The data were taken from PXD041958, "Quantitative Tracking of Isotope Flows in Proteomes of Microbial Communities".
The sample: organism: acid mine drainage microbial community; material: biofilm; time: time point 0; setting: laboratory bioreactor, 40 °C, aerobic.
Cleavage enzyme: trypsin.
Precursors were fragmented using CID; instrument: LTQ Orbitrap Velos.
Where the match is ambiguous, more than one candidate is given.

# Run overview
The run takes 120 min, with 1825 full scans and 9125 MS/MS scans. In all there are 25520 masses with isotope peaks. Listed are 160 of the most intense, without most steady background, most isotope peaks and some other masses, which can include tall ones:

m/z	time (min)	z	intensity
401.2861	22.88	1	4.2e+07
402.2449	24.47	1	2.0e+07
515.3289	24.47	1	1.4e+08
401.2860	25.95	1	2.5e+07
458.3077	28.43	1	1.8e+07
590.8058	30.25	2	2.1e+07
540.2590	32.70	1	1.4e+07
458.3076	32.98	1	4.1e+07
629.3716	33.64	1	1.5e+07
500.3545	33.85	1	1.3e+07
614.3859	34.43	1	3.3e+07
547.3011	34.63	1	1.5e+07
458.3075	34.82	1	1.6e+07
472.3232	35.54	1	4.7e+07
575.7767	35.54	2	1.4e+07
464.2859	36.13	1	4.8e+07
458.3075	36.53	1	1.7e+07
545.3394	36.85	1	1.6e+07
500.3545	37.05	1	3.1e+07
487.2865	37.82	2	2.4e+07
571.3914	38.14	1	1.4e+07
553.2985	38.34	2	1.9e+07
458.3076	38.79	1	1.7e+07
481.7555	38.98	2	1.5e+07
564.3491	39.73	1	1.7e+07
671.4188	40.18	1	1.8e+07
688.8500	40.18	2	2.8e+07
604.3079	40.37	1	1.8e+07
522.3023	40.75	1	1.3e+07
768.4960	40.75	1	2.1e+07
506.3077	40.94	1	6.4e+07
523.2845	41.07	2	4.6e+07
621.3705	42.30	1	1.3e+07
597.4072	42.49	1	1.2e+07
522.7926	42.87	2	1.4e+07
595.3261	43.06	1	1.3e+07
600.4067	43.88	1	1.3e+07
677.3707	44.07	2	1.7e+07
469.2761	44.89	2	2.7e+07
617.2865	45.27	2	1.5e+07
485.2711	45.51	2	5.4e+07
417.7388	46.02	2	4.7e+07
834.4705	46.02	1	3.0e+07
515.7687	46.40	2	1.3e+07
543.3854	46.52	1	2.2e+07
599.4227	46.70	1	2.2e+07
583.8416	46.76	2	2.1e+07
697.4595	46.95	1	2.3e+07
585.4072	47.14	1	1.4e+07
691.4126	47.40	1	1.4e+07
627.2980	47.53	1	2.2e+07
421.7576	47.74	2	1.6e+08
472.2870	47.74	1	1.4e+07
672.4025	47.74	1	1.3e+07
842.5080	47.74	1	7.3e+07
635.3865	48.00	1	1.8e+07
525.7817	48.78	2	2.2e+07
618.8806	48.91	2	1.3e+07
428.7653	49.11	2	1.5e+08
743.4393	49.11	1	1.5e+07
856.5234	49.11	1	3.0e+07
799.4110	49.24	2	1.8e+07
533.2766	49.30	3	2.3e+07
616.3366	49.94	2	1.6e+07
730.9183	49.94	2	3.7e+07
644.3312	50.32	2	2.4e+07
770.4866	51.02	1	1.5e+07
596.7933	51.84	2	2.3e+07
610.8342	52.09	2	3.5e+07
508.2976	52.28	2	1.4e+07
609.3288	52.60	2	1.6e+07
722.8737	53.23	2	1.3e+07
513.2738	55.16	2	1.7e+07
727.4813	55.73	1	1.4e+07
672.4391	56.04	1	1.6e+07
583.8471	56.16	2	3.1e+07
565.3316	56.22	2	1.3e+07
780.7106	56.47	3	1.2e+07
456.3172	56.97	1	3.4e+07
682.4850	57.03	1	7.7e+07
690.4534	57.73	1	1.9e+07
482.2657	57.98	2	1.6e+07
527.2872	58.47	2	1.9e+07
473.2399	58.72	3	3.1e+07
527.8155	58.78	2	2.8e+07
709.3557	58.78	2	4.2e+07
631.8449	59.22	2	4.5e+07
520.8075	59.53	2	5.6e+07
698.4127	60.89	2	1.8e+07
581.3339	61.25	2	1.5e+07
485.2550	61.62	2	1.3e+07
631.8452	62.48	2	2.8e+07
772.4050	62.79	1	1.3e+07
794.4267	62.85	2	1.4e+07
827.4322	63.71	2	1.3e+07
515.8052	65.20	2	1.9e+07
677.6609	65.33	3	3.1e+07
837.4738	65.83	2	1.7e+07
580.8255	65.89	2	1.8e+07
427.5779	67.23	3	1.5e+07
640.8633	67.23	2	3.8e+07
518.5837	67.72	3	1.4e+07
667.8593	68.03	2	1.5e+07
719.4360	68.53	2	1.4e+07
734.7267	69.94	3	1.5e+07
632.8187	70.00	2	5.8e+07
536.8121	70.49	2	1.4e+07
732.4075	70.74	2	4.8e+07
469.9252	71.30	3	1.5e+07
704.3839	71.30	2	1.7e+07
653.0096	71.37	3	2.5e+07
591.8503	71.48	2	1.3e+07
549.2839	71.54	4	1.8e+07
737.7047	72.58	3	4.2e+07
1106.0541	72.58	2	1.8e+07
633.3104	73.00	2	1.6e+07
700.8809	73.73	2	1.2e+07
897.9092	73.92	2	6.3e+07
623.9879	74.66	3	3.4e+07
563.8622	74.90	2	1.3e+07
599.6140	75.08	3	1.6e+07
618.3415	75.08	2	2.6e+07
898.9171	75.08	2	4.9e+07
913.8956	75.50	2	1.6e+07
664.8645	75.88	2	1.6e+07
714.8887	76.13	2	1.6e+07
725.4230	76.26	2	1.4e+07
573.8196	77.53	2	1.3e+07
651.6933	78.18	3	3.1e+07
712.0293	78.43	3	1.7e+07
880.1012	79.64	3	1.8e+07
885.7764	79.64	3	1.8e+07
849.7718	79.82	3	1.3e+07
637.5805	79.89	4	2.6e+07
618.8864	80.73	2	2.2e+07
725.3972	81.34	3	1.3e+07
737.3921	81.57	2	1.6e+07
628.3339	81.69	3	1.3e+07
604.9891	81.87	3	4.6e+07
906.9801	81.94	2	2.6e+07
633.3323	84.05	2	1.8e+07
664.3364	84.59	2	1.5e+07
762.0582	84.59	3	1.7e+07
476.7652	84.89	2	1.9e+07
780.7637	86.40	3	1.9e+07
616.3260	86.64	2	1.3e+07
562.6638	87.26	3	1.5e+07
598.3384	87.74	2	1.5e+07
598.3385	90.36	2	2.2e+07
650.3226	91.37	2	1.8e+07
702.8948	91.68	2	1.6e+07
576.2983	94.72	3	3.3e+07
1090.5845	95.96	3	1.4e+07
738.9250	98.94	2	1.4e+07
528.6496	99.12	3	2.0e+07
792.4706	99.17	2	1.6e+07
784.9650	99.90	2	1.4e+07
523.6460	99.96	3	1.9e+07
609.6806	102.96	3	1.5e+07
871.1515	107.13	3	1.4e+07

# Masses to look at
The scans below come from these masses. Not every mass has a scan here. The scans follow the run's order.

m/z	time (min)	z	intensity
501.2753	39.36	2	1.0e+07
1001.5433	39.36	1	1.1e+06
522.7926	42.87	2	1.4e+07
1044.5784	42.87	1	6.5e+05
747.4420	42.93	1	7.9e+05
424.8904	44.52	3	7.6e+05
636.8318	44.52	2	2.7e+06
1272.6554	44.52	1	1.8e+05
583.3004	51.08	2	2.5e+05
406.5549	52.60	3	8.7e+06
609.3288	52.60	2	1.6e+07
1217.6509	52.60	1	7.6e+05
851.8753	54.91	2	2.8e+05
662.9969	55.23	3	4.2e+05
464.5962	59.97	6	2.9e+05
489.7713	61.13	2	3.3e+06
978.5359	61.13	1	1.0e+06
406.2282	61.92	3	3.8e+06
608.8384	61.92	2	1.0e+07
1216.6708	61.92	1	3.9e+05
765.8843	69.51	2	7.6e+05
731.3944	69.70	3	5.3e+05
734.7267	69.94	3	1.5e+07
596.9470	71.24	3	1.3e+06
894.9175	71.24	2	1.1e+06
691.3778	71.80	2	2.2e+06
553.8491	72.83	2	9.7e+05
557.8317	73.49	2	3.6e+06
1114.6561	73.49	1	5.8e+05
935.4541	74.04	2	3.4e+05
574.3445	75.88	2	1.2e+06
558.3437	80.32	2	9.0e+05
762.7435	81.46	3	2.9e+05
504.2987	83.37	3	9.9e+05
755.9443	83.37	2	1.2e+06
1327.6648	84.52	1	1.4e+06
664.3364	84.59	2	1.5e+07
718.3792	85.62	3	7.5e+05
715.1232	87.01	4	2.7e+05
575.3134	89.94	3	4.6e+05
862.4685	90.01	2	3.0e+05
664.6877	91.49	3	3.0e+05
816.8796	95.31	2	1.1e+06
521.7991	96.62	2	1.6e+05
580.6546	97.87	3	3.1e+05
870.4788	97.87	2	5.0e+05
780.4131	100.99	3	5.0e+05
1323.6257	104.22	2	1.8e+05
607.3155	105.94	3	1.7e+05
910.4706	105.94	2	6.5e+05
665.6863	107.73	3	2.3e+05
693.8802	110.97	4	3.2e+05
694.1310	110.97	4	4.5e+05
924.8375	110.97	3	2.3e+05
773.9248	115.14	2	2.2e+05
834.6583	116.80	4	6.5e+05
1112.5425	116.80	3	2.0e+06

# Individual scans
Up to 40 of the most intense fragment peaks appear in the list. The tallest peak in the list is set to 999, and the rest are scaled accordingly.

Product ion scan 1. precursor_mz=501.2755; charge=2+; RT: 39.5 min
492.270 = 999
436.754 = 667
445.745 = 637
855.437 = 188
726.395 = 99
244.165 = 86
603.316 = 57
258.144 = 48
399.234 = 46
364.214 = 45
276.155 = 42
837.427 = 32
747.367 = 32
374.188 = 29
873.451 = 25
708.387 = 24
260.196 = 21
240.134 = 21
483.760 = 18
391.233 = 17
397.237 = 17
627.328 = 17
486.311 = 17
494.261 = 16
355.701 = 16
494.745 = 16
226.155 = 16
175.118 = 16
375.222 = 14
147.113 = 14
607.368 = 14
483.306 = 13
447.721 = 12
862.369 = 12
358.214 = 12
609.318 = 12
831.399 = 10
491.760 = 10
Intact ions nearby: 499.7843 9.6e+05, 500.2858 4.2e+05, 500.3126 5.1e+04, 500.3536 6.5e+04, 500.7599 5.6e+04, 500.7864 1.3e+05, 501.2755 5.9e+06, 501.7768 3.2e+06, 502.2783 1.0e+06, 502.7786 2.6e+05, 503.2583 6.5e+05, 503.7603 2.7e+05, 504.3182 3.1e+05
Assigned peaks: 147.113 (y1+); 240.134 (b4-NH3++); 258.144 (y2-H2O+); 276.155 (y2+); 375.222 (y3+); 399.234 (b3+); 436.754 (y7++); 492.270 (parent-H2O++); 603.316 (y5+); 609.318 (b5-H2O+); 627.328 (b5+); 708.387 (b6-H2O+); 726.395 (b6+); 837.427 (b7-H2O+); 855.437 (b7+)
Best candidate: ELRPMVEK
Confidence: high, 85%

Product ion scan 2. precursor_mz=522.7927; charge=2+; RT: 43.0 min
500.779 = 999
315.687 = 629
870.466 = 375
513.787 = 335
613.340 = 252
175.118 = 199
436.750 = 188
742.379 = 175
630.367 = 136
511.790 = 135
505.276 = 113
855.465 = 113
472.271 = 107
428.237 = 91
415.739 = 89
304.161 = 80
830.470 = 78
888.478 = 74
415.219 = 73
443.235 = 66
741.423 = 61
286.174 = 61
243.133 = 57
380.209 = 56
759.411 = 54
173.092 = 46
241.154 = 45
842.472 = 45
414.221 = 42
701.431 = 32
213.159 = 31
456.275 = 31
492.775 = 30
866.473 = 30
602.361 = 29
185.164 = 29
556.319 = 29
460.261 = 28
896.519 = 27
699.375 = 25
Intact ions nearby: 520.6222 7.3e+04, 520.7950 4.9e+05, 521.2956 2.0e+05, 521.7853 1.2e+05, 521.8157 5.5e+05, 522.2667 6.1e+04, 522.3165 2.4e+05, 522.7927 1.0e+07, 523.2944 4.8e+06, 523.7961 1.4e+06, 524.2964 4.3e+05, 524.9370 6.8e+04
Assigned peaks: 173.092 (b2+); 175.118 (y1+); 243.133 (internal LE); 286.174 (b3+); 304.161 (y2+); 315.687 (y5++); 380.209 (y6++); 415.219 (b4+); 428.237 (y7-NH3++); 436.750 (y7++); 443.235 (y3-NH3+); 460.261 (y3+); 472.271 (y8++); 513.787 (parent-H2O++); 556.319 (y4-NH3+); 613.340 (y5-NH3+); 630.367 (y5+); 741.423 (b7+); 742.379 (y6-NH3+); 759.411 (y6+); 842.472 (a8+); 855.465 (y7-NH3+); 870.466 (b8+)
Best candidate: TALEGLRER
Confidence: very high, 98%

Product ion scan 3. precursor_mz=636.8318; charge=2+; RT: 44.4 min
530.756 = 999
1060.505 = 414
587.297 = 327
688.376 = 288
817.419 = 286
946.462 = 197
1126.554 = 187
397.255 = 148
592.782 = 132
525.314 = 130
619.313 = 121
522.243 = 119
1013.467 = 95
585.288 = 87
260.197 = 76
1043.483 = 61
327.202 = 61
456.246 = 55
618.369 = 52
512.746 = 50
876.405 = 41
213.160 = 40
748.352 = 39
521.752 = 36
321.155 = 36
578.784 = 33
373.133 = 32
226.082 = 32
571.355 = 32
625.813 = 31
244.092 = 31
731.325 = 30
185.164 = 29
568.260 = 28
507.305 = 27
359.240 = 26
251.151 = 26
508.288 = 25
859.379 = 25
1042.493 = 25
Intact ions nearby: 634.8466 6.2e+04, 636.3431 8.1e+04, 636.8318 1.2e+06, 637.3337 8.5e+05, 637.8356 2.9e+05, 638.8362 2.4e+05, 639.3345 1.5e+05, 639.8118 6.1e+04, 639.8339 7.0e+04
Assigned peaks: 185.164 (a2+); 213.160 (b2+); 244.092 (internal NQ[Deamidated]); 251.151 (internal HL); 260.197 (y2+); 327.202 (b3+); 373.133 (internal NQ[Deamidated]E); 397.255 (y3+); 456.246 (b4+); 507.305 (y4-H2O+); 508.288 (y4-NH3+); 521.752 (y8-H2O++); 522.243 (y8-NH3++); 525.314 (y4+); 530.756 (y8++); 568.260 (b5-NH3+); 578.784 (y9-NH3++); 585.288 (b5+); 587.297 (y9++); 688.376 (y5+); 731.325 (b6-NH3+); 748.352 (b6+); 817.419 (y6+); 859.379 (b7-NH3+); 876.405 (b7+); 946.462 (y7+); 1013.467 (b8+); 1042.493 (y8-H2O+); 1043.483 (y8-NH3+); 1060.505 (y8+); 1126.554 (b9+)
Best candidate: VLNQ[Deamidated]EYQHLK
Confidence: very high, 99%

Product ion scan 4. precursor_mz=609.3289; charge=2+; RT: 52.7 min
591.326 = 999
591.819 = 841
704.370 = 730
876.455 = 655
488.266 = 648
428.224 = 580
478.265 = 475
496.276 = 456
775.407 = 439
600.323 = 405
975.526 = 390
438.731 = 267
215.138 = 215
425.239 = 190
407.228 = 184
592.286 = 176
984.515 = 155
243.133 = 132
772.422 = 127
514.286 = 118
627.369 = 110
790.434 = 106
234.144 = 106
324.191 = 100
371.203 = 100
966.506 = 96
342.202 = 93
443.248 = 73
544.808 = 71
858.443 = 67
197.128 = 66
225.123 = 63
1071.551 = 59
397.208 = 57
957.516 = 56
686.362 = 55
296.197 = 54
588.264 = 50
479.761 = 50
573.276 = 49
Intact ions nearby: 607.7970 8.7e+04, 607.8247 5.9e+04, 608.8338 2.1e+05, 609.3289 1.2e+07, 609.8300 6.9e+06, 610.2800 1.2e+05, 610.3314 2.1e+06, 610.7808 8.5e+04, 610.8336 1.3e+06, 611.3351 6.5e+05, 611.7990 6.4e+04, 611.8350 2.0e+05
Assigned peaks: 215.138 (a2+); 225.123 (b2-H2O+); 234.144 (y2+); 243.133 (b2+); 324.191 (b3-H2O+); 342.202 (b3+); 371.203 (y3+); 425.239 (b4-H2O+); 428.224 (y4+); 438.731 (y8++); 443.248 (b4+); 488.266 (y9++); 496.276 (b5-H2O+); 514.286 (b5+); 544.808 (y10++); 573.276 (y5-H2O+); 600.323 (parent-H2O++); 627.369 (b6+); 686.362 (y6-H2O+); 704.370 (y6+); 772.422 (b7-H2O+); 775.407 (y7+); 790.434 (b7+); 858.443 (y8-H2O+); 876.455 (y8+); 957.516 (y9-H2O+); 966.506 (b9-H2O+); 975.526 (y9+); 984.515 (b9+); 1071.551 (b10+)
Best candidate: EIVTALYGHSK
Confidence: very high, 99%

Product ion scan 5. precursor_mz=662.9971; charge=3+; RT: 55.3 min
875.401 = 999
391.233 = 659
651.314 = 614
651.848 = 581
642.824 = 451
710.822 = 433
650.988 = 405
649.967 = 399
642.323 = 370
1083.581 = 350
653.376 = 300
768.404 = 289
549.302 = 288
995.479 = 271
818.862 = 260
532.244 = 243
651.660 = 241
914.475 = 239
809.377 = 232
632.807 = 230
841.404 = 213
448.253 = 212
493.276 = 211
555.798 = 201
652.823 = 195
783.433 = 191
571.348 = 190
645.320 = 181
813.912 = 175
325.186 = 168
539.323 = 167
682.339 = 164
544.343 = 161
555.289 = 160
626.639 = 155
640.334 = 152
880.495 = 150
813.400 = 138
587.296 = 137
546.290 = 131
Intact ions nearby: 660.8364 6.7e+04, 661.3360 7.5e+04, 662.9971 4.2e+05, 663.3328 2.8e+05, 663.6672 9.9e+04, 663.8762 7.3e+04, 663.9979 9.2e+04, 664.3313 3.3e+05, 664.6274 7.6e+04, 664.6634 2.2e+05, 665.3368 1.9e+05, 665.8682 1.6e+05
Assigned peaks: no ion series assigned
Best candidate: none found

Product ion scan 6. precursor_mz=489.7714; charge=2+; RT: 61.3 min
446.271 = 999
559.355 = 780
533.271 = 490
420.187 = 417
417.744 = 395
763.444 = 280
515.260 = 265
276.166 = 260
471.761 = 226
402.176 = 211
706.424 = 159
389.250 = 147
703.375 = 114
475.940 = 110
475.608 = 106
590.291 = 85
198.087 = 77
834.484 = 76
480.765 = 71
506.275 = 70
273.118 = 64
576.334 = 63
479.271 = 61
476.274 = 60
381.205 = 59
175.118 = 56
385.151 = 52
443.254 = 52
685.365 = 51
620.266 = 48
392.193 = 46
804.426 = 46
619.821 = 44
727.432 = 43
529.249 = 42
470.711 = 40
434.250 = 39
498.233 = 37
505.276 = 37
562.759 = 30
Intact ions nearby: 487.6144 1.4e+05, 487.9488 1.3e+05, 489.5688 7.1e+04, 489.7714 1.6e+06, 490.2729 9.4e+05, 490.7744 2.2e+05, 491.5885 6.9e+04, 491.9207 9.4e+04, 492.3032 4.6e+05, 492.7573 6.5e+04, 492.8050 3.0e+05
Assigned peaks: 175.118 (y1+); 198.087 (b3-H2O+); 273.118 (b4+); 276.166 (y2+); 389.250 (y3+); 392.193 (a5+); 402.176 (b5-H2O+); 417.744 (y8++); 420.187 (b5+); 446.271 (y4+); 480.765 (parent-H2O++); 505.276 (a6+); 515.260 (b6-H2O+); 533.271 (b6+); 559.355 (y5+); 590.291 (b7+); 685.365 (b8-H2O+); 703.375 (b8+); 706.424 (y6+); 763.444 (y7+); 804.426 (b9+); 834.484 (y8+)
Best candidate: GSAGFIGLTR
Confidence: very high, 99%

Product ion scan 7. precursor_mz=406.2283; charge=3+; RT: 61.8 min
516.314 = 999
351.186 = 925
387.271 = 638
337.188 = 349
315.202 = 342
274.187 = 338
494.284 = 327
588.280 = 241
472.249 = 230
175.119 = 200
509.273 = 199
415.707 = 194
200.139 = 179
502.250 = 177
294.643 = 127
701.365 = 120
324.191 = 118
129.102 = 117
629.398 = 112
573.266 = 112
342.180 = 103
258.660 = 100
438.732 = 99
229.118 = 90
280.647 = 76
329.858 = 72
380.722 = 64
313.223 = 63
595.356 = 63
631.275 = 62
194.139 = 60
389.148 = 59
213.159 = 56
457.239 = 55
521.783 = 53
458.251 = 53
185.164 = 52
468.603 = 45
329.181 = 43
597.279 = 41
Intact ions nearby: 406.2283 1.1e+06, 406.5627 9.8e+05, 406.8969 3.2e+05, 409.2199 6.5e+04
Assigned peaks: 175.119 (y1+); 185.164 (internal LV-CO); 194.139 (y3++); 200.139 (b2+); 213.159 (internal LV); 258.660 (y4++); 274.187 (y2+); 294.643 (b6++); 315.202 (y5++); 342.180 (b7-H2O++); 351.186 (b7++); 380.722 (y6++); 387.271 (y3+); 389.148 (internal AGEM); 415.707 (b8++); 457.239 (b5+); 472.249 (b9++); 509.273 (y9++); 516.314 (y4+); 521.783 (b10++); 588.280 (b6+); 629.398 (y5+); 701.365 (b7+)
Best candidate: AKAGEMLELVR
Confidence: very high, 99%

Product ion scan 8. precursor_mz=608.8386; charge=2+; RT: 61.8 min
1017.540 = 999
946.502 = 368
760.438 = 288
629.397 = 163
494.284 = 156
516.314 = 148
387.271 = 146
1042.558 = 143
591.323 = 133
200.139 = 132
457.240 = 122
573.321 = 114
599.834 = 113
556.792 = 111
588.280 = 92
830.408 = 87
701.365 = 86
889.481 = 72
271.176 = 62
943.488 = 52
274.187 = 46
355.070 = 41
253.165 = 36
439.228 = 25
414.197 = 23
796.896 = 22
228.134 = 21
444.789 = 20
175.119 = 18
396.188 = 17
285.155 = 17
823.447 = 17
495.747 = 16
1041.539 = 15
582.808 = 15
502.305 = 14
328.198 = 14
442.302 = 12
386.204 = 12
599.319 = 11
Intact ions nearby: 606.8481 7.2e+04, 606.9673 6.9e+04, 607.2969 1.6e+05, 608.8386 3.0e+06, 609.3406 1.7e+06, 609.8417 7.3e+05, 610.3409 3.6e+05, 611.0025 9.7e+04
Same neutral mass as scan 7, at another charge and at about the same time. Recurring here: scan 7's b5+, b6+, b7+, y1+, y2+, y3+, y4+ and y5+.
Assigned peaks: 175.119 (y1+); 200.139 (b2+); 253.165 (b3-H2O+); 271.176 (b3+); 274.187 (y2+); 328.198 (b4+); 386.204 (internal KAGE); 387.271 (y3+); 439.228 (b5-H2O+); 457.240 (b5+); 516.314 (y4+); 573.321 (y10++); 588.280 (b6+); 599.834 (parent-H2O++); 629.397 (y5+); 701.365 (b7+); 760.438 (y6+); 830.408 (b8+); 889.481 (y7+); 943.488 (b9+); 946.502 (y8+); 1017.540 (y9+); 1042.558 (b10+)
Best candidate: AKAGEMLELVR
Confidence: very high, 99%

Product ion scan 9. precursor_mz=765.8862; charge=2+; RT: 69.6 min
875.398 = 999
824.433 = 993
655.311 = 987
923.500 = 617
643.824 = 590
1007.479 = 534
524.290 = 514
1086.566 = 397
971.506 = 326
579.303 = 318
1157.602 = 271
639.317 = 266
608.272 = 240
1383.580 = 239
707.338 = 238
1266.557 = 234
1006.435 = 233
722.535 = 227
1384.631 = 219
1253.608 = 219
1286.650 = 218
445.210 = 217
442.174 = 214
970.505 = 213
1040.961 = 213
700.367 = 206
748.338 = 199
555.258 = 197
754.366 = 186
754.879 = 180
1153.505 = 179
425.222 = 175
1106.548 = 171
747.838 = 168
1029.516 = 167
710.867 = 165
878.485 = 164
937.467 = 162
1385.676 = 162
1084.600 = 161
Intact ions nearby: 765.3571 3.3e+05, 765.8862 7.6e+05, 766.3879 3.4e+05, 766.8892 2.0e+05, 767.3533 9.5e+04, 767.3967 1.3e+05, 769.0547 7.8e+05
Assigned peaks: 425.222 (y3+); 445.210 (b4+); 524.290 (y4+); 579.303 (y10++); 608.272 (b5+); 639.317 (y5+); 643.824 (y11++); 700.367 (y12++); 707.338 (b6+); 824.433 (y7+); 923.500 (y8+); 1007.479 (b9+); 1086.566 (y9+); 1106.548 (b10+); 1157.602 (y10+); 1253.608 (b11+); 1286.650 (y11+)
Best candidate: MIEAYVGKDVFMK
Confidence: very high, 99%

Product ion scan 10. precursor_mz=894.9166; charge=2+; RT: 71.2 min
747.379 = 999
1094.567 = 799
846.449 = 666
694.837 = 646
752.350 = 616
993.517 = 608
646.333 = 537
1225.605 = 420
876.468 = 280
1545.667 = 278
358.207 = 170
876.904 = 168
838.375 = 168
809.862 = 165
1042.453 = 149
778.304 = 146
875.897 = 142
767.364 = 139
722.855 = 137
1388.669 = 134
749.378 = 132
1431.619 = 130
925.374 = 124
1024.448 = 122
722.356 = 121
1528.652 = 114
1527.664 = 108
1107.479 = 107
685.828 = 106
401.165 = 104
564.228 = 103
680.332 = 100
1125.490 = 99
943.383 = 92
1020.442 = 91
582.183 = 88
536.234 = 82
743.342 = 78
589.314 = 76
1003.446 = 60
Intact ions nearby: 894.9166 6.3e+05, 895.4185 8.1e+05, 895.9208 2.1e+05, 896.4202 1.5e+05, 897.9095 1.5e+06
Assigned peaks: 358.207 (y3+); 401.165 (b4+); 536.234 (a5+); 564.228 (b5+); 589.314 (y5+); 646.333 (y6+); 685.828 (y12-H2O++); 694.837 (y12++); 743.342 (y13-H2O++); 747.379 (y7+); 752.350 (y13++); 778.304 (b7-H2O+); 809.862 (y14++); 838.375 (y15++); 846.449 (y8+); 925.374 (b8-H2O+); 943.383 (b8+); 993.517 (y9+); 1024.448 (b9-H2O+); 1042.453 (b9+); 1094.567 (y10+); 1125.490 (b10-H2O+); 1225.605 (y11+); 1388.669 (y12+); 1431.619 (b13+); 1527.664 (b14-H2O+); 1528.652 (b14-NH3+); 1545.667 (b14+)
Best candidate: IGDDYMTFVTGCKNPK
Confidence: very high, 99%

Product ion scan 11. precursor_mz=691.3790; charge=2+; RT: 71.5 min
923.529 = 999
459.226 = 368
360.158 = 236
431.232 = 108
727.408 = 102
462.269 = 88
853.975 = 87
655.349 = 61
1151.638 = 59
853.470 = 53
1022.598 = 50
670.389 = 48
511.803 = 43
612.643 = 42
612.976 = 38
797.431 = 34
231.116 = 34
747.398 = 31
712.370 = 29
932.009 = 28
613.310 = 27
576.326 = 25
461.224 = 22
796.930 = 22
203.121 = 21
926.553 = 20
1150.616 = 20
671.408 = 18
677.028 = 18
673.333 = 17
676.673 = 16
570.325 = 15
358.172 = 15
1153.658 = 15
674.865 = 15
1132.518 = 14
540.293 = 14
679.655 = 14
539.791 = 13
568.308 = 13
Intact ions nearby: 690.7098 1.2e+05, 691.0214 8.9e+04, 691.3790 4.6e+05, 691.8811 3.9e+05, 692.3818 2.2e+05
Assigned peaks: 203.121 (a2+); 231.116 (b2+); 360.158 (b3+); 431.232 (a4+); 459.226 (b4+); 462.269 (y9++); 511.803 (y10++); 576.326 (y11++); 655.349 (b6+); 670.389 (y6+); 712.370 (b7+); 727.408 (y7+); 923.529 (y9+); 1022.598 (y10+); 1150.616 (b11+); 1151.638 (y11+)
Best candidate: VMEVPVGPELVGR
Confidence: very high, 99%

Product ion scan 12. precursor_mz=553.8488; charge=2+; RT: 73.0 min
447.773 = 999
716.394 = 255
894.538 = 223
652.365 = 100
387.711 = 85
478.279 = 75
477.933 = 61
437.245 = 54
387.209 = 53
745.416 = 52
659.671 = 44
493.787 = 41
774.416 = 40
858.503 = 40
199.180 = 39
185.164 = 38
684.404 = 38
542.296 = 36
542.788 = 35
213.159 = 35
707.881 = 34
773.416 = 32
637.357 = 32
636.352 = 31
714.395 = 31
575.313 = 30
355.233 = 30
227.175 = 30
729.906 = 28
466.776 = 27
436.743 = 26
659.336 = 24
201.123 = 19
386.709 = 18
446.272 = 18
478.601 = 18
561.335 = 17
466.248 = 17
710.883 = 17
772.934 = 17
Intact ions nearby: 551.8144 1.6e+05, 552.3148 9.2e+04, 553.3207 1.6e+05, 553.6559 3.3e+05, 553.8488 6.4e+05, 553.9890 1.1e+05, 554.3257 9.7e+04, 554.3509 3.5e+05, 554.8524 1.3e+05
Assigned peaks: no ion series assigned
Best candidate: unidentified

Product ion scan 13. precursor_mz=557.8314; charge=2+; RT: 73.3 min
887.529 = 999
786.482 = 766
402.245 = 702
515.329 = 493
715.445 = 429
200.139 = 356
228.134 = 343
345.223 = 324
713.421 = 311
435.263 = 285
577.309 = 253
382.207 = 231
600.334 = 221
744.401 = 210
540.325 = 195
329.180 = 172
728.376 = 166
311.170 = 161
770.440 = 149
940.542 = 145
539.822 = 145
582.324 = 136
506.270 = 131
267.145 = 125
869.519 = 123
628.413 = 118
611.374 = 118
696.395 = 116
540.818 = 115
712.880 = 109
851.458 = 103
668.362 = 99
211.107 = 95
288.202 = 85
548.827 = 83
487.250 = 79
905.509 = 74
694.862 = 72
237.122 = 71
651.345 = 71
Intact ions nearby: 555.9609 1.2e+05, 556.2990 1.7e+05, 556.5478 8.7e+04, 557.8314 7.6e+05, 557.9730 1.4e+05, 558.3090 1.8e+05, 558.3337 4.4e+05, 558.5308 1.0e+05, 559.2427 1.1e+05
Assigned peaks: 200.139 (a2+); 211.107 (b2-NH3+); 228.134 (b2+); 288.202 (y2+); 311.170 (b3-H2O+); 329.180 (b3+); 345.223 (y3+); 382.207 (b4-H2O+); 402.245 (y4+); 435.263 (y9-H2O++); 487.250 (b5+); 515.329 (y5+); 548.827 (parent-H2O++); 582.324 (b6-H2O+); 600.334 (b6+); 628.413 (y6+); 696.395 (b7-NH3+); 713.421 (b7+); 715.445 (y7+); 770.440 (b8+); 786.482 (y8+); 869.519 (y9-H2O+); 887.529 (y9+); 940.542 (b10+)
Best candidate: NLTASLIGGIR
Confidence: very high, 99%

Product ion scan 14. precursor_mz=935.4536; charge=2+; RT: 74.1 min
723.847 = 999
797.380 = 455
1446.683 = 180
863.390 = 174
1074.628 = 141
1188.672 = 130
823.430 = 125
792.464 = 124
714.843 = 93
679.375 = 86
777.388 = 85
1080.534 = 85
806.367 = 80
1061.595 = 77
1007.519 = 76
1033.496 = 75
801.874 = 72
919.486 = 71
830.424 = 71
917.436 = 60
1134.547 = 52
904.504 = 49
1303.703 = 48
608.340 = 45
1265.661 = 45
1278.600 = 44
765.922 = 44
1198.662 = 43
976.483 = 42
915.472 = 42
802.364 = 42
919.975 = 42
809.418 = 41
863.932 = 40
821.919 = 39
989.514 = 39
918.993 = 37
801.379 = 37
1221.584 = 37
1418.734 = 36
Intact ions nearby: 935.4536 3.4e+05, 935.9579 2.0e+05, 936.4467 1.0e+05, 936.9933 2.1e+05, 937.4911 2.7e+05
Assigned peaks: 714.843 (y16-H2O++); 723.847 (y16++); 797.380 (y17++); 806.367 (y8+); 863.390 (y9+); 976.483 (y10+); 989.514 (b10-H2O+); 1007.519 (b10+); 1033.496 (y11+); 1134.547 (y12+); 1446.683 (y16+)
Best candidate: YLFPGGTTGLGPSMASGEK
Confidence: high, 90%

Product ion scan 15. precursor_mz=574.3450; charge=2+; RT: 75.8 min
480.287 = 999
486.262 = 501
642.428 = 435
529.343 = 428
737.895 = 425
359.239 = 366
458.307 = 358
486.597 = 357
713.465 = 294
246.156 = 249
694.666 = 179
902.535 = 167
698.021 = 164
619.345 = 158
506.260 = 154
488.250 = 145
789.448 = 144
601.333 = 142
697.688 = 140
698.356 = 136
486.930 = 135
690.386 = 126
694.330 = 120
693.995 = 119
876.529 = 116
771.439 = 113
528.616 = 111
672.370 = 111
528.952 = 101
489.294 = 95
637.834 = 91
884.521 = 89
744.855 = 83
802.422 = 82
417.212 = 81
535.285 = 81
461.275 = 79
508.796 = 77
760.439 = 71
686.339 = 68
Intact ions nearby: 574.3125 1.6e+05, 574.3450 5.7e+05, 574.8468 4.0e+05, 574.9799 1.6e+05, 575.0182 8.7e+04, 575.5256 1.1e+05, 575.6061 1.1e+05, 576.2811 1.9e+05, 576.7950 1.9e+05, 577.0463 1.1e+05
Assigned peaks: 246.156 (y2+); 359.239 (y3+); 417.212 (b4-H2O+); 458.307 (y4+); 480.287 (y9-H2O++); 488.250 (b5-H2O+); 489.294 (y9++); 506.260 (b5+); 508.796 (y10-H2O++); 529.343 (y5+); 601.333 (b6-H2O+); 619.345 (b6+); 642.428 (y6+); 672.370 (b7-H2O+); 690.386 (b7+); 713.465 (y7+); 771.439 (b8-H2O+); 789.448 (b8+); 876.529 (y8+); 884.521 (b9-H2O+); 902.535 (b9+)
Best candidate: IGTYALAVLAR
Confidence: very high, 99%

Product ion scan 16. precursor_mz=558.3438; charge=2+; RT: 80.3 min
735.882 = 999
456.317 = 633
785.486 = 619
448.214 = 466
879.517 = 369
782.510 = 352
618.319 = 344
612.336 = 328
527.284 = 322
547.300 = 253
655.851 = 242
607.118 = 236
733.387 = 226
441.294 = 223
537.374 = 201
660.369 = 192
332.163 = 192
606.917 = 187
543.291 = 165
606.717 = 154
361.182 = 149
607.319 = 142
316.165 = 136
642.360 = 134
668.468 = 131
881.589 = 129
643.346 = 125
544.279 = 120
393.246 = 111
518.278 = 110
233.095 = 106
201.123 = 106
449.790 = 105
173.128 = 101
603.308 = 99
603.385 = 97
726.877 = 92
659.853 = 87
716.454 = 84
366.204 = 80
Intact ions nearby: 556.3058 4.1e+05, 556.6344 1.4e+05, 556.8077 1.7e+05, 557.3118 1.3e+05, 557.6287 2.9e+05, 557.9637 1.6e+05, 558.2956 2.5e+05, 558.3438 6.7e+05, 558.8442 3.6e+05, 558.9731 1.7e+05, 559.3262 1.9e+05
Assigned peaks: 316.165 (b3-H2O+); 441.294 (y8++); 448.214 (b4+); 456.317 (y4+); 543.291 (b5-H2O+); 544.279 (b5-NH3+); 642.360 (b6-H2O+); 643.346 (b6-NH3+); 660.369 (b6+); 668.468 (y6+); 782.510 (y7+)
Best candidate: FSVNLVPVIK
Confidence: high, 90%

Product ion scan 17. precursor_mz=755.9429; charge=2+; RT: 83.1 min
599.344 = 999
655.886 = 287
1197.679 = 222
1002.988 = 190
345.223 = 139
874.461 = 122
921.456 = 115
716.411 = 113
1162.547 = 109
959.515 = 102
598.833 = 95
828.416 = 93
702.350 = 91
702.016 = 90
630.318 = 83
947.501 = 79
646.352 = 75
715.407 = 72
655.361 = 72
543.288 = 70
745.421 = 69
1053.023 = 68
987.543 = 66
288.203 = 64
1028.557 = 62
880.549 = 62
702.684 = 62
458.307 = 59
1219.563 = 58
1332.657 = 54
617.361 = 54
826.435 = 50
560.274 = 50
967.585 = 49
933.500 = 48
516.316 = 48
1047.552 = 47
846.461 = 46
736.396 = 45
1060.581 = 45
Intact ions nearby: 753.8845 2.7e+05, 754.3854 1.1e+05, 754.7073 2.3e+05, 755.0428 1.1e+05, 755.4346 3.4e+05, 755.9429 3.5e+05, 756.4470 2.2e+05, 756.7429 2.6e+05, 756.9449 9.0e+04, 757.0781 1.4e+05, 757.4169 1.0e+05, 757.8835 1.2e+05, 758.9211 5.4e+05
Assigned peaks: 288.203 (y2+); 599.344 (y10++); 655.886 (y11++); 745.421 (y6+); 874.461 (y7+); 987.543 (y8+); 1197.679 (y10+)
Best candidate: SILPLIEAQ[Deamidated]EKLR
Confidence: high, 95%

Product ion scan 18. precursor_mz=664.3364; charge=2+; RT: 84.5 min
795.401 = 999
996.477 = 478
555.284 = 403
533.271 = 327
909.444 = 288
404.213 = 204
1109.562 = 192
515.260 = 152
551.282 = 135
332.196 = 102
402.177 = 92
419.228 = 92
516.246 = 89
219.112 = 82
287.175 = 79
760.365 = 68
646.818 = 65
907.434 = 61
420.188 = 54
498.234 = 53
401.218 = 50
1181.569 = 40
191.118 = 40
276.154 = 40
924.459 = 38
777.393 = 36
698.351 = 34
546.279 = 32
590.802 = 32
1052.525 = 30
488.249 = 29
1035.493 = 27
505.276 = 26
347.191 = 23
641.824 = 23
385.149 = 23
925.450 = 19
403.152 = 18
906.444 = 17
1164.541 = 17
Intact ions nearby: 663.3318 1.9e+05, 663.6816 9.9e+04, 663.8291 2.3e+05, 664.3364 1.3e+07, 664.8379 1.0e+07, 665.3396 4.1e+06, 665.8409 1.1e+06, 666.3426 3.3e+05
Assigned peaks: 191.118 (a2+); 219.112 (b2+); 276.154 (y2+); 332.196 (b3+); 347.191 (y3+); 401.218 (b4-H2O+); 404.213 (y4+); 419.228 (b4+); 505.276 (a5+); 515.260 (b5-H2O+); 516.246 (b5-NH3+); 533.271 (b5+); 546.279 (y10-H2O++); 551.282 (y5+); 555.284 (y10++); 590.802 (y11++); 698.351 (y6+); 760.365 (b7-NH3+); 777.393 (b7+); 795.401 (y7+); 906.444 (b8-H2O+); 907.434 (b8-NH3+); 909.444 (y8+); 924.459 (b8+); 996.477 (y9+); 1035.493 (b10-NH3+); 1052.525 (b10+); 1109.562 (y10+); 1164.541 (b11-NH3+); 1181.569 (b11+)
Best candidate: FAISNPFFGAEK
Confidence: very high, 99%

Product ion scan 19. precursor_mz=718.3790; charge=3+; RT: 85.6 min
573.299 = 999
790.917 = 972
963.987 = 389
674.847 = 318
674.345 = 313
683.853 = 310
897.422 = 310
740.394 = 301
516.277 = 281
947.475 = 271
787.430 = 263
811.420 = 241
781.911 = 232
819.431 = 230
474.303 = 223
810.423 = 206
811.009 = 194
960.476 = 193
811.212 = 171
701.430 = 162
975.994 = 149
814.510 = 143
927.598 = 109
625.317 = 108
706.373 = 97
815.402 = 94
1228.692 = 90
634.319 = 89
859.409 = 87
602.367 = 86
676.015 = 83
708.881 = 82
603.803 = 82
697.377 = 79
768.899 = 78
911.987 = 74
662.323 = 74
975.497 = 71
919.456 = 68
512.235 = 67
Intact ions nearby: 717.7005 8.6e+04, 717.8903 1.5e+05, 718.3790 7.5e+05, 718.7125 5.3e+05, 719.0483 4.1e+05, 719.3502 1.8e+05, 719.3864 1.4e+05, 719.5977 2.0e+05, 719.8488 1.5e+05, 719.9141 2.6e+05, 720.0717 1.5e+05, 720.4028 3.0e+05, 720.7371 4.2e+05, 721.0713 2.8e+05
Assigned peaks: 516.277 (y6+); 573.299 (y7+); 625.317 (b12-H2O++); 634.319 (b12++); 674.345 (y8+); 674.847 (b13-H2O++); 683.853 (b13++); 740.394 (b14++); 781.911 (b15-H2O++); 787.430 (y9+); 790.917 (b15++); 810.423 (b16-H2O++); 819.431 (b16++); 975.497 (b20++); 975.994 (y20-H2O++)
Best candidate: AIDLHLDPGSFTVLTGPSGAGK
Confidence: high, 90%

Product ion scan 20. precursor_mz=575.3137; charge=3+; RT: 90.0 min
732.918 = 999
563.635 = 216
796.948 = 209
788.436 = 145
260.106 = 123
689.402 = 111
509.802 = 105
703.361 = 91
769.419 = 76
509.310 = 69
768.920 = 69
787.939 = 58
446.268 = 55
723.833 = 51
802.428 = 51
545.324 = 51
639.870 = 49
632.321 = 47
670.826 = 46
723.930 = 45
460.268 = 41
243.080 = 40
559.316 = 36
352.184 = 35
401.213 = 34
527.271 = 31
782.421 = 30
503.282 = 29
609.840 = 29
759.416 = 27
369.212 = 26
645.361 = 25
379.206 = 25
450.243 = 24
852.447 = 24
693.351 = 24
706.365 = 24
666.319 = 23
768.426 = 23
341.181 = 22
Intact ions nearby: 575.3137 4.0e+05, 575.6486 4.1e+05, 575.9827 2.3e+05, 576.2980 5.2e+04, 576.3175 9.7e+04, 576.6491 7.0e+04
Assigned peaks: 243.080 (b2-NH3+); 260.106 (b2+); 369.212 (y6++); 509.310 (y4+); 639.870 (y11++); 689.402 (y12++); 732.918 (y13++); 787.939 (y14-H2O++); 788.436 (y14-NH3++); 796.948 (y14++); 852.447 (y7+)
Best candidate: MQSVLSLIDLDYAKK
Confidence: very high, 99%

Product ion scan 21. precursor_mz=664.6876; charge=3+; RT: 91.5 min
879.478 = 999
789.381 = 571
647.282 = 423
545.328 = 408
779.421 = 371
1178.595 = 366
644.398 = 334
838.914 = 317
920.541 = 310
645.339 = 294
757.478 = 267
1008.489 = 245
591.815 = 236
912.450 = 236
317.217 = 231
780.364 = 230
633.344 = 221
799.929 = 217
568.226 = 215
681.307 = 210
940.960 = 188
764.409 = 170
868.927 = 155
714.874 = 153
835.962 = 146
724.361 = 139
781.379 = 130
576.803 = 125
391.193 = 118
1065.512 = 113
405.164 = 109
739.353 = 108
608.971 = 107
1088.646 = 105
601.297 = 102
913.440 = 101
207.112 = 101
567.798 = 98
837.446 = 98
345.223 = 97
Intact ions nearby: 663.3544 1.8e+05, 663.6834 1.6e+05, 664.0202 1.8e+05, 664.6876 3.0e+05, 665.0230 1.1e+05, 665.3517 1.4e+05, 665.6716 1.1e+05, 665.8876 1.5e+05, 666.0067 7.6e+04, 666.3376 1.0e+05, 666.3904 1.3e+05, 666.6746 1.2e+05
Assigned peaks: no ion series assigned
Best candidate: none found

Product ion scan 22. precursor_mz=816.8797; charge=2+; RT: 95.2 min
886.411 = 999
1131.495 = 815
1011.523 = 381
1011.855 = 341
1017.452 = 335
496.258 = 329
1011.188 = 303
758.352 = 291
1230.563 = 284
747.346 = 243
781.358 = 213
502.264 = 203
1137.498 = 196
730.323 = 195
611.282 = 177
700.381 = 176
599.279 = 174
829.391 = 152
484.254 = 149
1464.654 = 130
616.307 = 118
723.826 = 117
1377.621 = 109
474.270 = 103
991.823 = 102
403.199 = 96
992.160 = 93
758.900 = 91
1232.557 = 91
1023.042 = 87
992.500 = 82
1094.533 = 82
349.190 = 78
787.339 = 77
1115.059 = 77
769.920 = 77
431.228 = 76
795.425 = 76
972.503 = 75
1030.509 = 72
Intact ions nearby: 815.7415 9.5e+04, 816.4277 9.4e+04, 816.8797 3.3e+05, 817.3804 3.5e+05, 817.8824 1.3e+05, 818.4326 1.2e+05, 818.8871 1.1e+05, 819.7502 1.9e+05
Assigned peaks: 349.190 (y3+); 403.199 (b4+); 431.228 (internal PSFV); 474.270 (a5+); 484.254 (b5-H2O+); 496.258 (y4+); 502.264 (b5+); 599.279 (b6-NH3+); 611.282 (y5+); 616.307 (b6+); 723.826 (y13-H2O++); 730.323 (b7-NH3+); 747.346 (b7+); 758.352 (y6+); 781.358 (y14++); 787.339 (b8-NH3+); 829.391 (y7+); 886.411 (y8+); 1017.452 (y9+); 1131.495 (y10+); 1137.498 (b11+); 1230.563 (y11+); 1377.621 (y12+); 1464.654 (y13+)
Best candidate: APSFVNMGAFDFMAK
Confidence: very high, 99%

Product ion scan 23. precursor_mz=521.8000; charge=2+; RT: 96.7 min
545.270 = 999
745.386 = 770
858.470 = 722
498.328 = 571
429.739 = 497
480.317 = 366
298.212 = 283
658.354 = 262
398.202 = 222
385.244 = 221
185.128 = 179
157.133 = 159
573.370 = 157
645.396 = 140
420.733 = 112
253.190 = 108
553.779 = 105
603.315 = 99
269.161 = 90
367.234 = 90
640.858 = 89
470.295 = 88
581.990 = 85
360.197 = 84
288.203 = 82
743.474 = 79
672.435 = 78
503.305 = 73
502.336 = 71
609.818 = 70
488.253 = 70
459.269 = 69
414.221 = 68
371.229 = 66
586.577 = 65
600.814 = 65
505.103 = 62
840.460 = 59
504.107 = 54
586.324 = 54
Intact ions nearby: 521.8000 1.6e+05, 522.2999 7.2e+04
Assigned peaks: 157.133 (a2+); 185.128 (b2+); 269.161 (y2+); 298.212 (b3+); 367.234 (b4-H2O+); 385.244 (b4+); 398.202 (y3+); 420.733 (y7-H2O++); 429.739 (y7++); 480.317 (b5-H2O+); 498.328 (b5+); 545.270 (y4+); 645.396 (b6+); 658.354 (y5+); 745.386 (y6+); 840.460 (y7-H2O+); 858.470 (y7+)
Best candidate: ALLSLFELH
Confidence: very high, 99%

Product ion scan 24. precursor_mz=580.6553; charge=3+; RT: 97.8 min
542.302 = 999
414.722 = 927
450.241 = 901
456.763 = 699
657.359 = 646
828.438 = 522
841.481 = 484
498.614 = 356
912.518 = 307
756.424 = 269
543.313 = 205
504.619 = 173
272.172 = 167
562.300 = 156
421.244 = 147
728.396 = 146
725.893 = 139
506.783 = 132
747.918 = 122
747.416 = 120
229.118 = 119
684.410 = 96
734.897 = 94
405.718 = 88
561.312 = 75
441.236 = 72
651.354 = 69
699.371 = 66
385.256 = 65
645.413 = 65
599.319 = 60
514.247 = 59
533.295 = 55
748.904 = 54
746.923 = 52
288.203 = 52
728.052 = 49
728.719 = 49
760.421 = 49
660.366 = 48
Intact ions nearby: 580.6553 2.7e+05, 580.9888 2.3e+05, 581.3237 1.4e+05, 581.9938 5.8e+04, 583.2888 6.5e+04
Assigned peaks: 229.118 (b2+); 272.172 (y2+); 385.256 (y3+); 405.718 (y8-H2O++); 414.722 (y8++); 421.244 (b4-H2O+); 441.236 (y9-H2O++); 450.241 (y9++); 504.619 (y15+++); 506.783 (y10++); 533.295 (y11-H2O++); 542.302 (y11++); 651.354 (y13++); 657.359 (b6+); 728.396 (b7+); 747.416 (y15-H2O++); 747.918 (y15-H2O++ isotope); 756.424 (y15++); 828.438 (y8+); 841.481 (b8+); 912.518 (b9+)
Best candidate: LDPIFAALAPGMGTIPR
Confidence: very high, 99%

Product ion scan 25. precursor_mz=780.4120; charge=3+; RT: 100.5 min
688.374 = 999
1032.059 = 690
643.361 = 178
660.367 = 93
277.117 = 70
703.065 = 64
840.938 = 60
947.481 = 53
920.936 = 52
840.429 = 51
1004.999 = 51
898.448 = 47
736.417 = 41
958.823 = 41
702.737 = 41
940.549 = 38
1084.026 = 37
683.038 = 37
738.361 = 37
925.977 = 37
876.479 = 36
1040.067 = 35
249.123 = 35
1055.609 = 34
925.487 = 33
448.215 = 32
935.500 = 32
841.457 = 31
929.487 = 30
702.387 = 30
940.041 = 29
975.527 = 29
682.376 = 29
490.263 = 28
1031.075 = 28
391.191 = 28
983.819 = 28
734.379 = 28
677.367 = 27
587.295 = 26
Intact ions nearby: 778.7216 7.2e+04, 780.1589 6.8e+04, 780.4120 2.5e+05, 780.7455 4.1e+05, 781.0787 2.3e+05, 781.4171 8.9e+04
Assigned peaks: 249.123 (a2+); 277.117 (b2+); 391.191 (y3+); 490.263 (y4+); 660.367 (y6+); 677.367 (y12++); 688.374 (y19+++); 840.429 (b15++); 840.938 (b15++ isotope); 925.487 (b17++); 1032.059 (y19++)
Best candidate: FQ[Deamidated]PGETVLIHVTNELGLVESR
Confidence: moderate, 65%

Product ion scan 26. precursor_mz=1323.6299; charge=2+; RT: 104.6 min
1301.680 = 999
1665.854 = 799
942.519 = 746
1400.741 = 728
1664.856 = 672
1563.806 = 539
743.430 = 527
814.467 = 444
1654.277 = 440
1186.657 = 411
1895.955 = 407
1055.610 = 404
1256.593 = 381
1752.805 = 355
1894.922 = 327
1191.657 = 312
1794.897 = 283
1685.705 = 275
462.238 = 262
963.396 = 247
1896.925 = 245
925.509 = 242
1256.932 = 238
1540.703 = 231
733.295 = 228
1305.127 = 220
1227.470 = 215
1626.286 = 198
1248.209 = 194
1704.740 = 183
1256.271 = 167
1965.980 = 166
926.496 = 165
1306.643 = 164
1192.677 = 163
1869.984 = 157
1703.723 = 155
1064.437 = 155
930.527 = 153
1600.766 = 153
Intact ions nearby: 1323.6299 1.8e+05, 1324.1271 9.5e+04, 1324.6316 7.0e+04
Assigned peaks: 733.295 (b8-H2O+); 743.430 (y7+); 814.467 (y8+); 925.509 (y9-NH3+); 942.519 (y9+); 963.396 (b10-H2O+); 1055.610 (y10+); 1064.437 (b11-H2O+); 1186.657 (y11+); 1301.680 (y12+); 1400.741 (y13+); 1563.806 (y14+); 1664.856 (y15+); 1665.854 (y15+ isotope); 1685.705 (b16-H2O+); 1703.723 (b16+); 1704.740 (b16+ isotope); 1965.980 (y18+)
Best candidate: GTMGFDAATETYVDMIQAGIIDPTK at M+1
Confidence: high, 90%

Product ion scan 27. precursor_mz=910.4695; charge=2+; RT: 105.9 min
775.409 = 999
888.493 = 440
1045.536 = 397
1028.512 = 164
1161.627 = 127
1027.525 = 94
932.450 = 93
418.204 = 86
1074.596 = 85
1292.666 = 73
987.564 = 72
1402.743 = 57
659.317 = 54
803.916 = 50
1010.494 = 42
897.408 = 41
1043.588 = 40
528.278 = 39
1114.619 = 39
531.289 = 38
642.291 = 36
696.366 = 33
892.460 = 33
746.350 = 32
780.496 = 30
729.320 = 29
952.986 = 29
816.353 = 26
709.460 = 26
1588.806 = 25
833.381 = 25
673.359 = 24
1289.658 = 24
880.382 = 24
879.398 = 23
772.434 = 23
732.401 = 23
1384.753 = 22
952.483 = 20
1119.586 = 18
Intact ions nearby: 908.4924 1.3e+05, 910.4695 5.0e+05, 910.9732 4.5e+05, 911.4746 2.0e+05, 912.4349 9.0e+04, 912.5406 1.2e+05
Assigned peaks: 418.204 (y4+); 528.278 (b5+); 531.289 (y5+); 642.291 (b6-NH3+); 659.317 (b6+); 729.320 (b7-NH3+); 746.350 (b7+); 775.409 (y7+); 803.916 (y15++); 816.353 (b8-NH3+); 833.381 (b8+); 888.493 (y8+); 932.450 (b9+); 987.564 (y9+); 1027.525 (b10-H2O+); 1028.512 (b10-NH3+); 1045.536 (b10+); 1074.596 (y10+); 1161.627 (y11+); 1289.658 (b12+); 1292.666 (y12+); 1402.743 (b13+); 1588.806 (b15+)
Best candidate: NVSNLMSSVLPFLGEGR
Confidence: very high, 99%

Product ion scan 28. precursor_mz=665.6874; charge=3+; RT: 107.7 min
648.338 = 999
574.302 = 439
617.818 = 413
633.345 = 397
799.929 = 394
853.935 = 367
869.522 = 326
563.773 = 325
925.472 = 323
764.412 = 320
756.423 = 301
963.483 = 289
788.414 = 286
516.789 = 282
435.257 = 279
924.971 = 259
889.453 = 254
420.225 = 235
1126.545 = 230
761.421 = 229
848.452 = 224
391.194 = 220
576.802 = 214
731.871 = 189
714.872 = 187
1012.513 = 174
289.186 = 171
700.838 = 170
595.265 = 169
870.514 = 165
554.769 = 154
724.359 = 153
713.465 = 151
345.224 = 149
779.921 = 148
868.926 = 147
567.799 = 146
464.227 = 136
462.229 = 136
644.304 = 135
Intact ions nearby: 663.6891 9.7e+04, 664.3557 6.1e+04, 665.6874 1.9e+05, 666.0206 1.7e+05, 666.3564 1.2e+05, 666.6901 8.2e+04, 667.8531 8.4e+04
Assigned peaks: 289.186 (y3+); 420.225 (y4+); 435.257 (b8++); 516.789 (b9++); 554.769 (y10-H2O++); 563.773 (y10++); 574.302 (b10++); 617.818 (b11++); 648.338 (y6+); 731.871 (b13++); 756.423 (b7+); 761.421 (y7+); 788.414 (b14++); 848.452 (y8+); 853.935 (b15++); 889.453 (b16++); 924.971 (b17++); 925.472 (y17-NH3++); 963.483 (y9+); 1126.545 (y10+)
Best candidate: KSVAEQILYDSLDLMAAK
Confidence: very high, 99%

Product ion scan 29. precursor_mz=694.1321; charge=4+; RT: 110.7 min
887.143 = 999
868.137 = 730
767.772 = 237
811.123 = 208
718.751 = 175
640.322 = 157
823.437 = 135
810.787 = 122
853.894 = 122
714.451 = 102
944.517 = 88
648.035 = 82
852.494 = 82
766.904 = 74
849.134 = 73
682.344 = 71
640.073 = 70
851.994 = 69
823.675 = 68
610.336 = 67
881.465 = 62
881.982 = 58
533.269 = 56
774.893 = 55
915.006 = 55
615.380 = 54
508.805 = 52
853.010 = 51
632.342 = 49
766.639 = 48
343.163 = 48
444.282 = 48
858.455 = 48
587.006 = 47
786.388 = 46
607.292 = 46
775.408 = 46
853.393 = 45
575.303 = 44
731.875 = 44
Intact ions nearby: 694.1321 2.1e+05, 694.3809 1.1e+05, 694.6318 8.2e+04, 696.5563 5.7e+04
Assigned peaks: 343.163 (b4+); 444.282 (y8++); 508.805 (y9++); 610.336 (y16+++); 648.035 (y17+++); 718.751 (y19+++); 767.772 (y20+++); 810.787 (y21+++); 811.123 (y21+++ isotope); 849.134 (y22+++); 858.455 (y15++); 868.137 (y23+++); 887.143 (y24+++); 915.006 (y16++); 944.517 (b9+)
Best candidate: LGGDEFVLLLEGIRDEESLKGILEK at M+1
Confidence: high, 90%

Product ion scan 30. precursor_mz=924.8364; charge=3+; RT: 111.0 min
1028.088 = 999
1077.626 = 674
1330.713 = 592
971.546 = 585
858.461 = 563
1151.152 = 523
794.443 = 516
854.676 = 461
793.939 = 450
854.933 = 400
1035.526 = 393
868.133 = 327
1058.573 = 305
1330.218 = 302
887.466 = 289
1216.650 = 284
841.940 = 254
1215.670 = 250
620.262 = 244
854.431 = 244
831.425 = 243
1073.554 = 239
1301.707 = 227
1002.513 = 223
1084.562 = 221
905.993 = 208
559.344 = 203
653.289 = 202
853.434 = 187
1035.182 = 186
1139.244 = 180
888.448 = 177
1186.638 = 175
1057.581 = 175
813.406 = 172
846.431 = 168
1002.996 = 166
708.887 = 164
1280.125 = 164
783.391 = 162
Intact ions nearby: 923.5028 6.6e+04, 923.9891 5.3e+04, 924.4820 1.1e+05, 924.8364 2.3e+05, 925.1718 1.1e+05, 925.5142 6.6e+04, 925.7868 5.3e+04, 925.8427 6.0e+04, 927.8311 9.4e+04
Assigned peaks: 559.344 (y5+); 708.887 (y12++); 793.939 (y14++); 794.443 (y14++ isotope); 813.406 (b8-H2O+); 831.425 (b8+); 858.461 (y15++); 868.133 (y23+++); 905.993 (y16-H2O++); 971.546 (y17++); 1028.088 (y18++); 1057.581 (b10+); 1077.626 (y19++); 1151.152 (y20++); 1186.638 (b11+); 1215.670 (y21++); 1301.707 (y23++); 1330.218 (y24++); 1330.713 (y24++ isotope)
Best candidate: LGGDEFVLLLEGIRDEESLKGILEK
Confidence: high, 90%

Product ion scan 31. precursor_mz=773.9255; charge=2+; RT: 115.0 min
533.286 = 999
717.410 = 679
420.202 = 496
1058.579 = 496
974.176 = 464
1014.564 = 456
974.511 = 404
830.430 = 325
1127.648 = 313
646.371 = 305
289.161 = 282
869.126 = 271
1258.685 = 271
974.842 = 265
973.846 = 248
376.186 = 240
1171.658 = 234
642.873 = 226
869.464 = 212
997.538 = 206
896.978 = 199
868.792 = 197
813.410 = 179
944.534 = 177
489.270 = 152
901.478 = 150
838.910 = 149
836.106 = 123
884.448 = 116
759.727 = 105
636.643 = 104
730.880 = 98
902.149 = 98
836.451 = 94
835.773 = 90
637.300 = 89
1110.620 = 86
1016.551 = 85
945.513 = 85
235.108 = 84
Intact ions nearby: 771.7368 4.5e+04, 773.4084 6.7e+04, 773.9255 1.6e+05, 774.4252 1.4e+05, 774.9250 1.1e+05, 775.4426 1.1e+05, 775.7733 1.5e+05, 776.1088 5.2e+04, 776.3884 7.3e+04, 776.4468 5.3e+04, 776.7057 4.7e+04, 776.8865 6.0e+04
Assigned peaks: 235.108 (a2+); 289.161 (y3+); 376.186 (b3+); 420.202 (y4+); 489.270 (b4+); 533.286 (y5+); 642.873 (y12++); 646.371 (y6+); 717.410 (y7+); 813.410 (b7-NH3+); 884.448 (b8-NH3+); 901.478 (b8+); 944.534 (y9+); 997.538 (b9-NH3+); 1014.564 (b9+); 1058.579 (y10+); 1110.620 (b10-NH3+); 1127.648 (b10+); 1171.658 (y11+); 1258.685 (b11+)
Best candidate: DFLLNNIAILMGGR
Confidence: very high, 99%

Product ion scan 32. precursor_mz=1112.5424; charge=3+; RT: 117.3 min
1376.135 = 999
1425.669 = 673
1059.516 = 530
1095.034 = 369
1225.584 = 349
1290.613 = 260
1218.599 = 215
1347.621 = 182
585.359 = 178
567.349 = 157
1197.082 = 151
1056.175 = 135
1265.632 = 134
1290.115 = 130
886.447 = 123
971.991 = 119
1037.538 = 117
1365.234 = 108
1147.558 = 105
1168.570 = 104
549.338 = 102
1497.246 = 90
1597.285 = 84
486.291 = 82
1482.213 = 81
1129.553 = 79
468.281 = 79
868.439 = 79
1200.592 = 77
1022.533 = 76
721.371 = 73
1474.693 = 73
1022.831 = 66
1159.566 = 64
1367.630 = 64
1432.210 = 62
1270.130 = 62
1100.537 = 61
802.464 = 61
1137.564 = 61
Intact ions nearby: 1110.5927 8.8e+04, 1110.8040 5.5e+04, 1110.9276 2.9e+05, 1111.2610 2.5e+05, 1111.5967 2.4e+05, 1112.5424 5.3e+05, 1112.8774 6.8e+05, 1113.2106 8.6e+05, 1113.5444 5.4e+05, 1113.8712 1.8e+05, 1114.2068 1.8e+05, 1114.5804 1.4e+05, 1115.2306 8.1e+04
Assigned peaks: 468.281 (b5-H2O+); 486.291 (b5+); 567.349 (b6-H2O+); 585.359 (b6+); 868.439 (b9-H2O+); 886.447 (b9+); 1059.516 (y19++); 1095.034 (y20++); 1129.553 (b12-H2O+); 1147.558 (b12+); 1159.566 (y21-H2O++); 1168.570 (y21++); 1197.082 (y22++); 1200.592 (b13-H2O+); 1218.599 (b13+); 1225.584 (y23++); 1290.115 (y24++); 1290.613 (y24++ isotope); 1347.621 (y25++); 1367.630 (y26-NH3++); 1376.135 (y26++); 1425.669 (y27++); 1482.213 (y28++)
Best candidate: GLTTLVGDEGGFAPSLASHDEAFDLLMMAIEK
Confidence: high, 90%

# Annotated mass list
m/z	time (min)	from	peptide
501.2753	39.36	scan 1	ELRPMVEK
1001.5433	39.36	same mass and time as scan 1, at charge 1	ELRPMVEK
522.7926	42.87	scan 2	TALEGLRER
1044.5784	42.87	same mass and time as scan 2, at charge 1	TALEGLRER
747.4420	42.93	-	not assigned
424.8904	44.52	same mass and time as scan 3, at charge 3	VLNQ[Deamidated]EYQHLK
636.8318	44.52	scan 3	VLNQ[Deamidated]EYQHLK
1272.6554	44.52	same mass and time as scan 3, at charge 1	VLNQ[Deamidated]EYQHLK
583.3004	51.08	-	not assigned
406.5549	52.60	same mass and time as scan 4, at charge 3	EIVTALYGHSK
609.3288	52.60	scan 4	EIVTALYGHSK
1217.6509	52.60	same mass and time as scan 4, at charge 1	EIVTALYGHSK
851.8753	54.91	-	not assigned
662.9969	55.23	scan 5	not assigned
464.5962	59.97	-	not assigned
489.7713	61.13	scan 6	GSAGFIGLTR
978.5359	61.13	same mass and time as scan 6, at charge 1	GSAGFIGLTR
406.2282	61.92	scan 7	AKAGEMLELVR
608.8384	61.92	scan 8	AKAGEMLELVR
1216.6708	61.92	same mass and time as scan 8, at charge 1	AKAGEMLELVR
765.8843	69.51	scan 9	MIEAYVGKDVFMK
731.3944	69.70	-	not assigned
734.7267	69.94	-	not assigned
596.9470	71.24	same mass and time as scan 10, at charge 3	IGDDYMTFVTGCKNPK
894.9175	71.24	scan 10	IGDDYMTFVTGCKNPK
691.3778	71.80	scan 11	VMEVPVGPELVGR
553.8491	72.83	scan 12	not assigned
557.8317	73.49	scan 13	NLTASLIGGIR
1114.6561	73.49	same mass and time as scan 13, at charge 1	NLTASLIGGIR
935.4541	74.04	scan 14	YLFPGGTTGLGPSMASGEK
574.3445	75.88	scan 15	IGTYALAVLAR
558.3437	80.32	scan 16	FSVNLVPVIK
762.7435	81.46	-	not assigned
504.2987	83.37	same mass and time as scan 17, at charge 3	SILPLIEAQ[Deamidated]EKLR
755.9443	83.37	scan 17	SILPLIEAQ[Deamidated]EKLR
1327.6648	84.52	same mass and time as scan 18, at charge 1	FAISNPFFGAEK
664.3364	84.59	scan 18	FAISNPFFGAEK
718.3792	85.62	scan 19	AIDLHLDPGSFTVLTGPSGAGK
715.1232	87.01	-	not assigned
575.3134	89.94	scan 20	MQSVLSLIDLDYAKK
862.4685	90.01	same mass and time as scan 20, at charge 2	MQSVLSLIDLDYAKK
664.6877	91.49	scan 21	not assigned
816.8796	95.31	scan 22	APSFVNMGAFDFMAK
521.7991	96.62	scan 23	ALLSLFELH
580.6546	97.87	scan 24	LDPIFAALAPGMGTIPR
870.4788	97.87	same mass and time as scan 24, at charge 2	LDPIFAALAPGMGTIPR
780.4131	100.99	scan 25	FQ[Deamidated]PGETVLIHVTNELGLVESR (uncertain)
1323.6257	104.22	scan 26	GTMGFDAATETYVDMIQAGIIDPTK at M+1
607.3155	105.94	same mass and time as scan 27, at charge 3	NVSNLMSSVLPFLGEGR
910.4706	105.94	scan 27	NVSNLMSSVLPFLGEGR
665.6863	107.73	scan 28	KSVAEQILYDSLDLMAAK
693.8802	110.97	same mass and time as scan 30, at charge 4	LGGDEFVLLLEGIRDEESLKGILEK
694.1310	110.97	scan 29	LGGDEFVLLLEGIRDEESLKGILEK at M+1
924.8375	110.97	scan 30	LGGDEFVLLLEGIRDEESLKGILEK
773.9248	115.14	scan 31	DFLLNNIAILMGGR
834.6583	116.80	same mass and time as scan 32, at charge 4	GLTTLVGDEGGFAPSLASHDEAFDLLMMAIEK
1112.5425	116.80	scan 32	GLTTLVGDEGGFAPSLASHDEAFDLLMMAIEK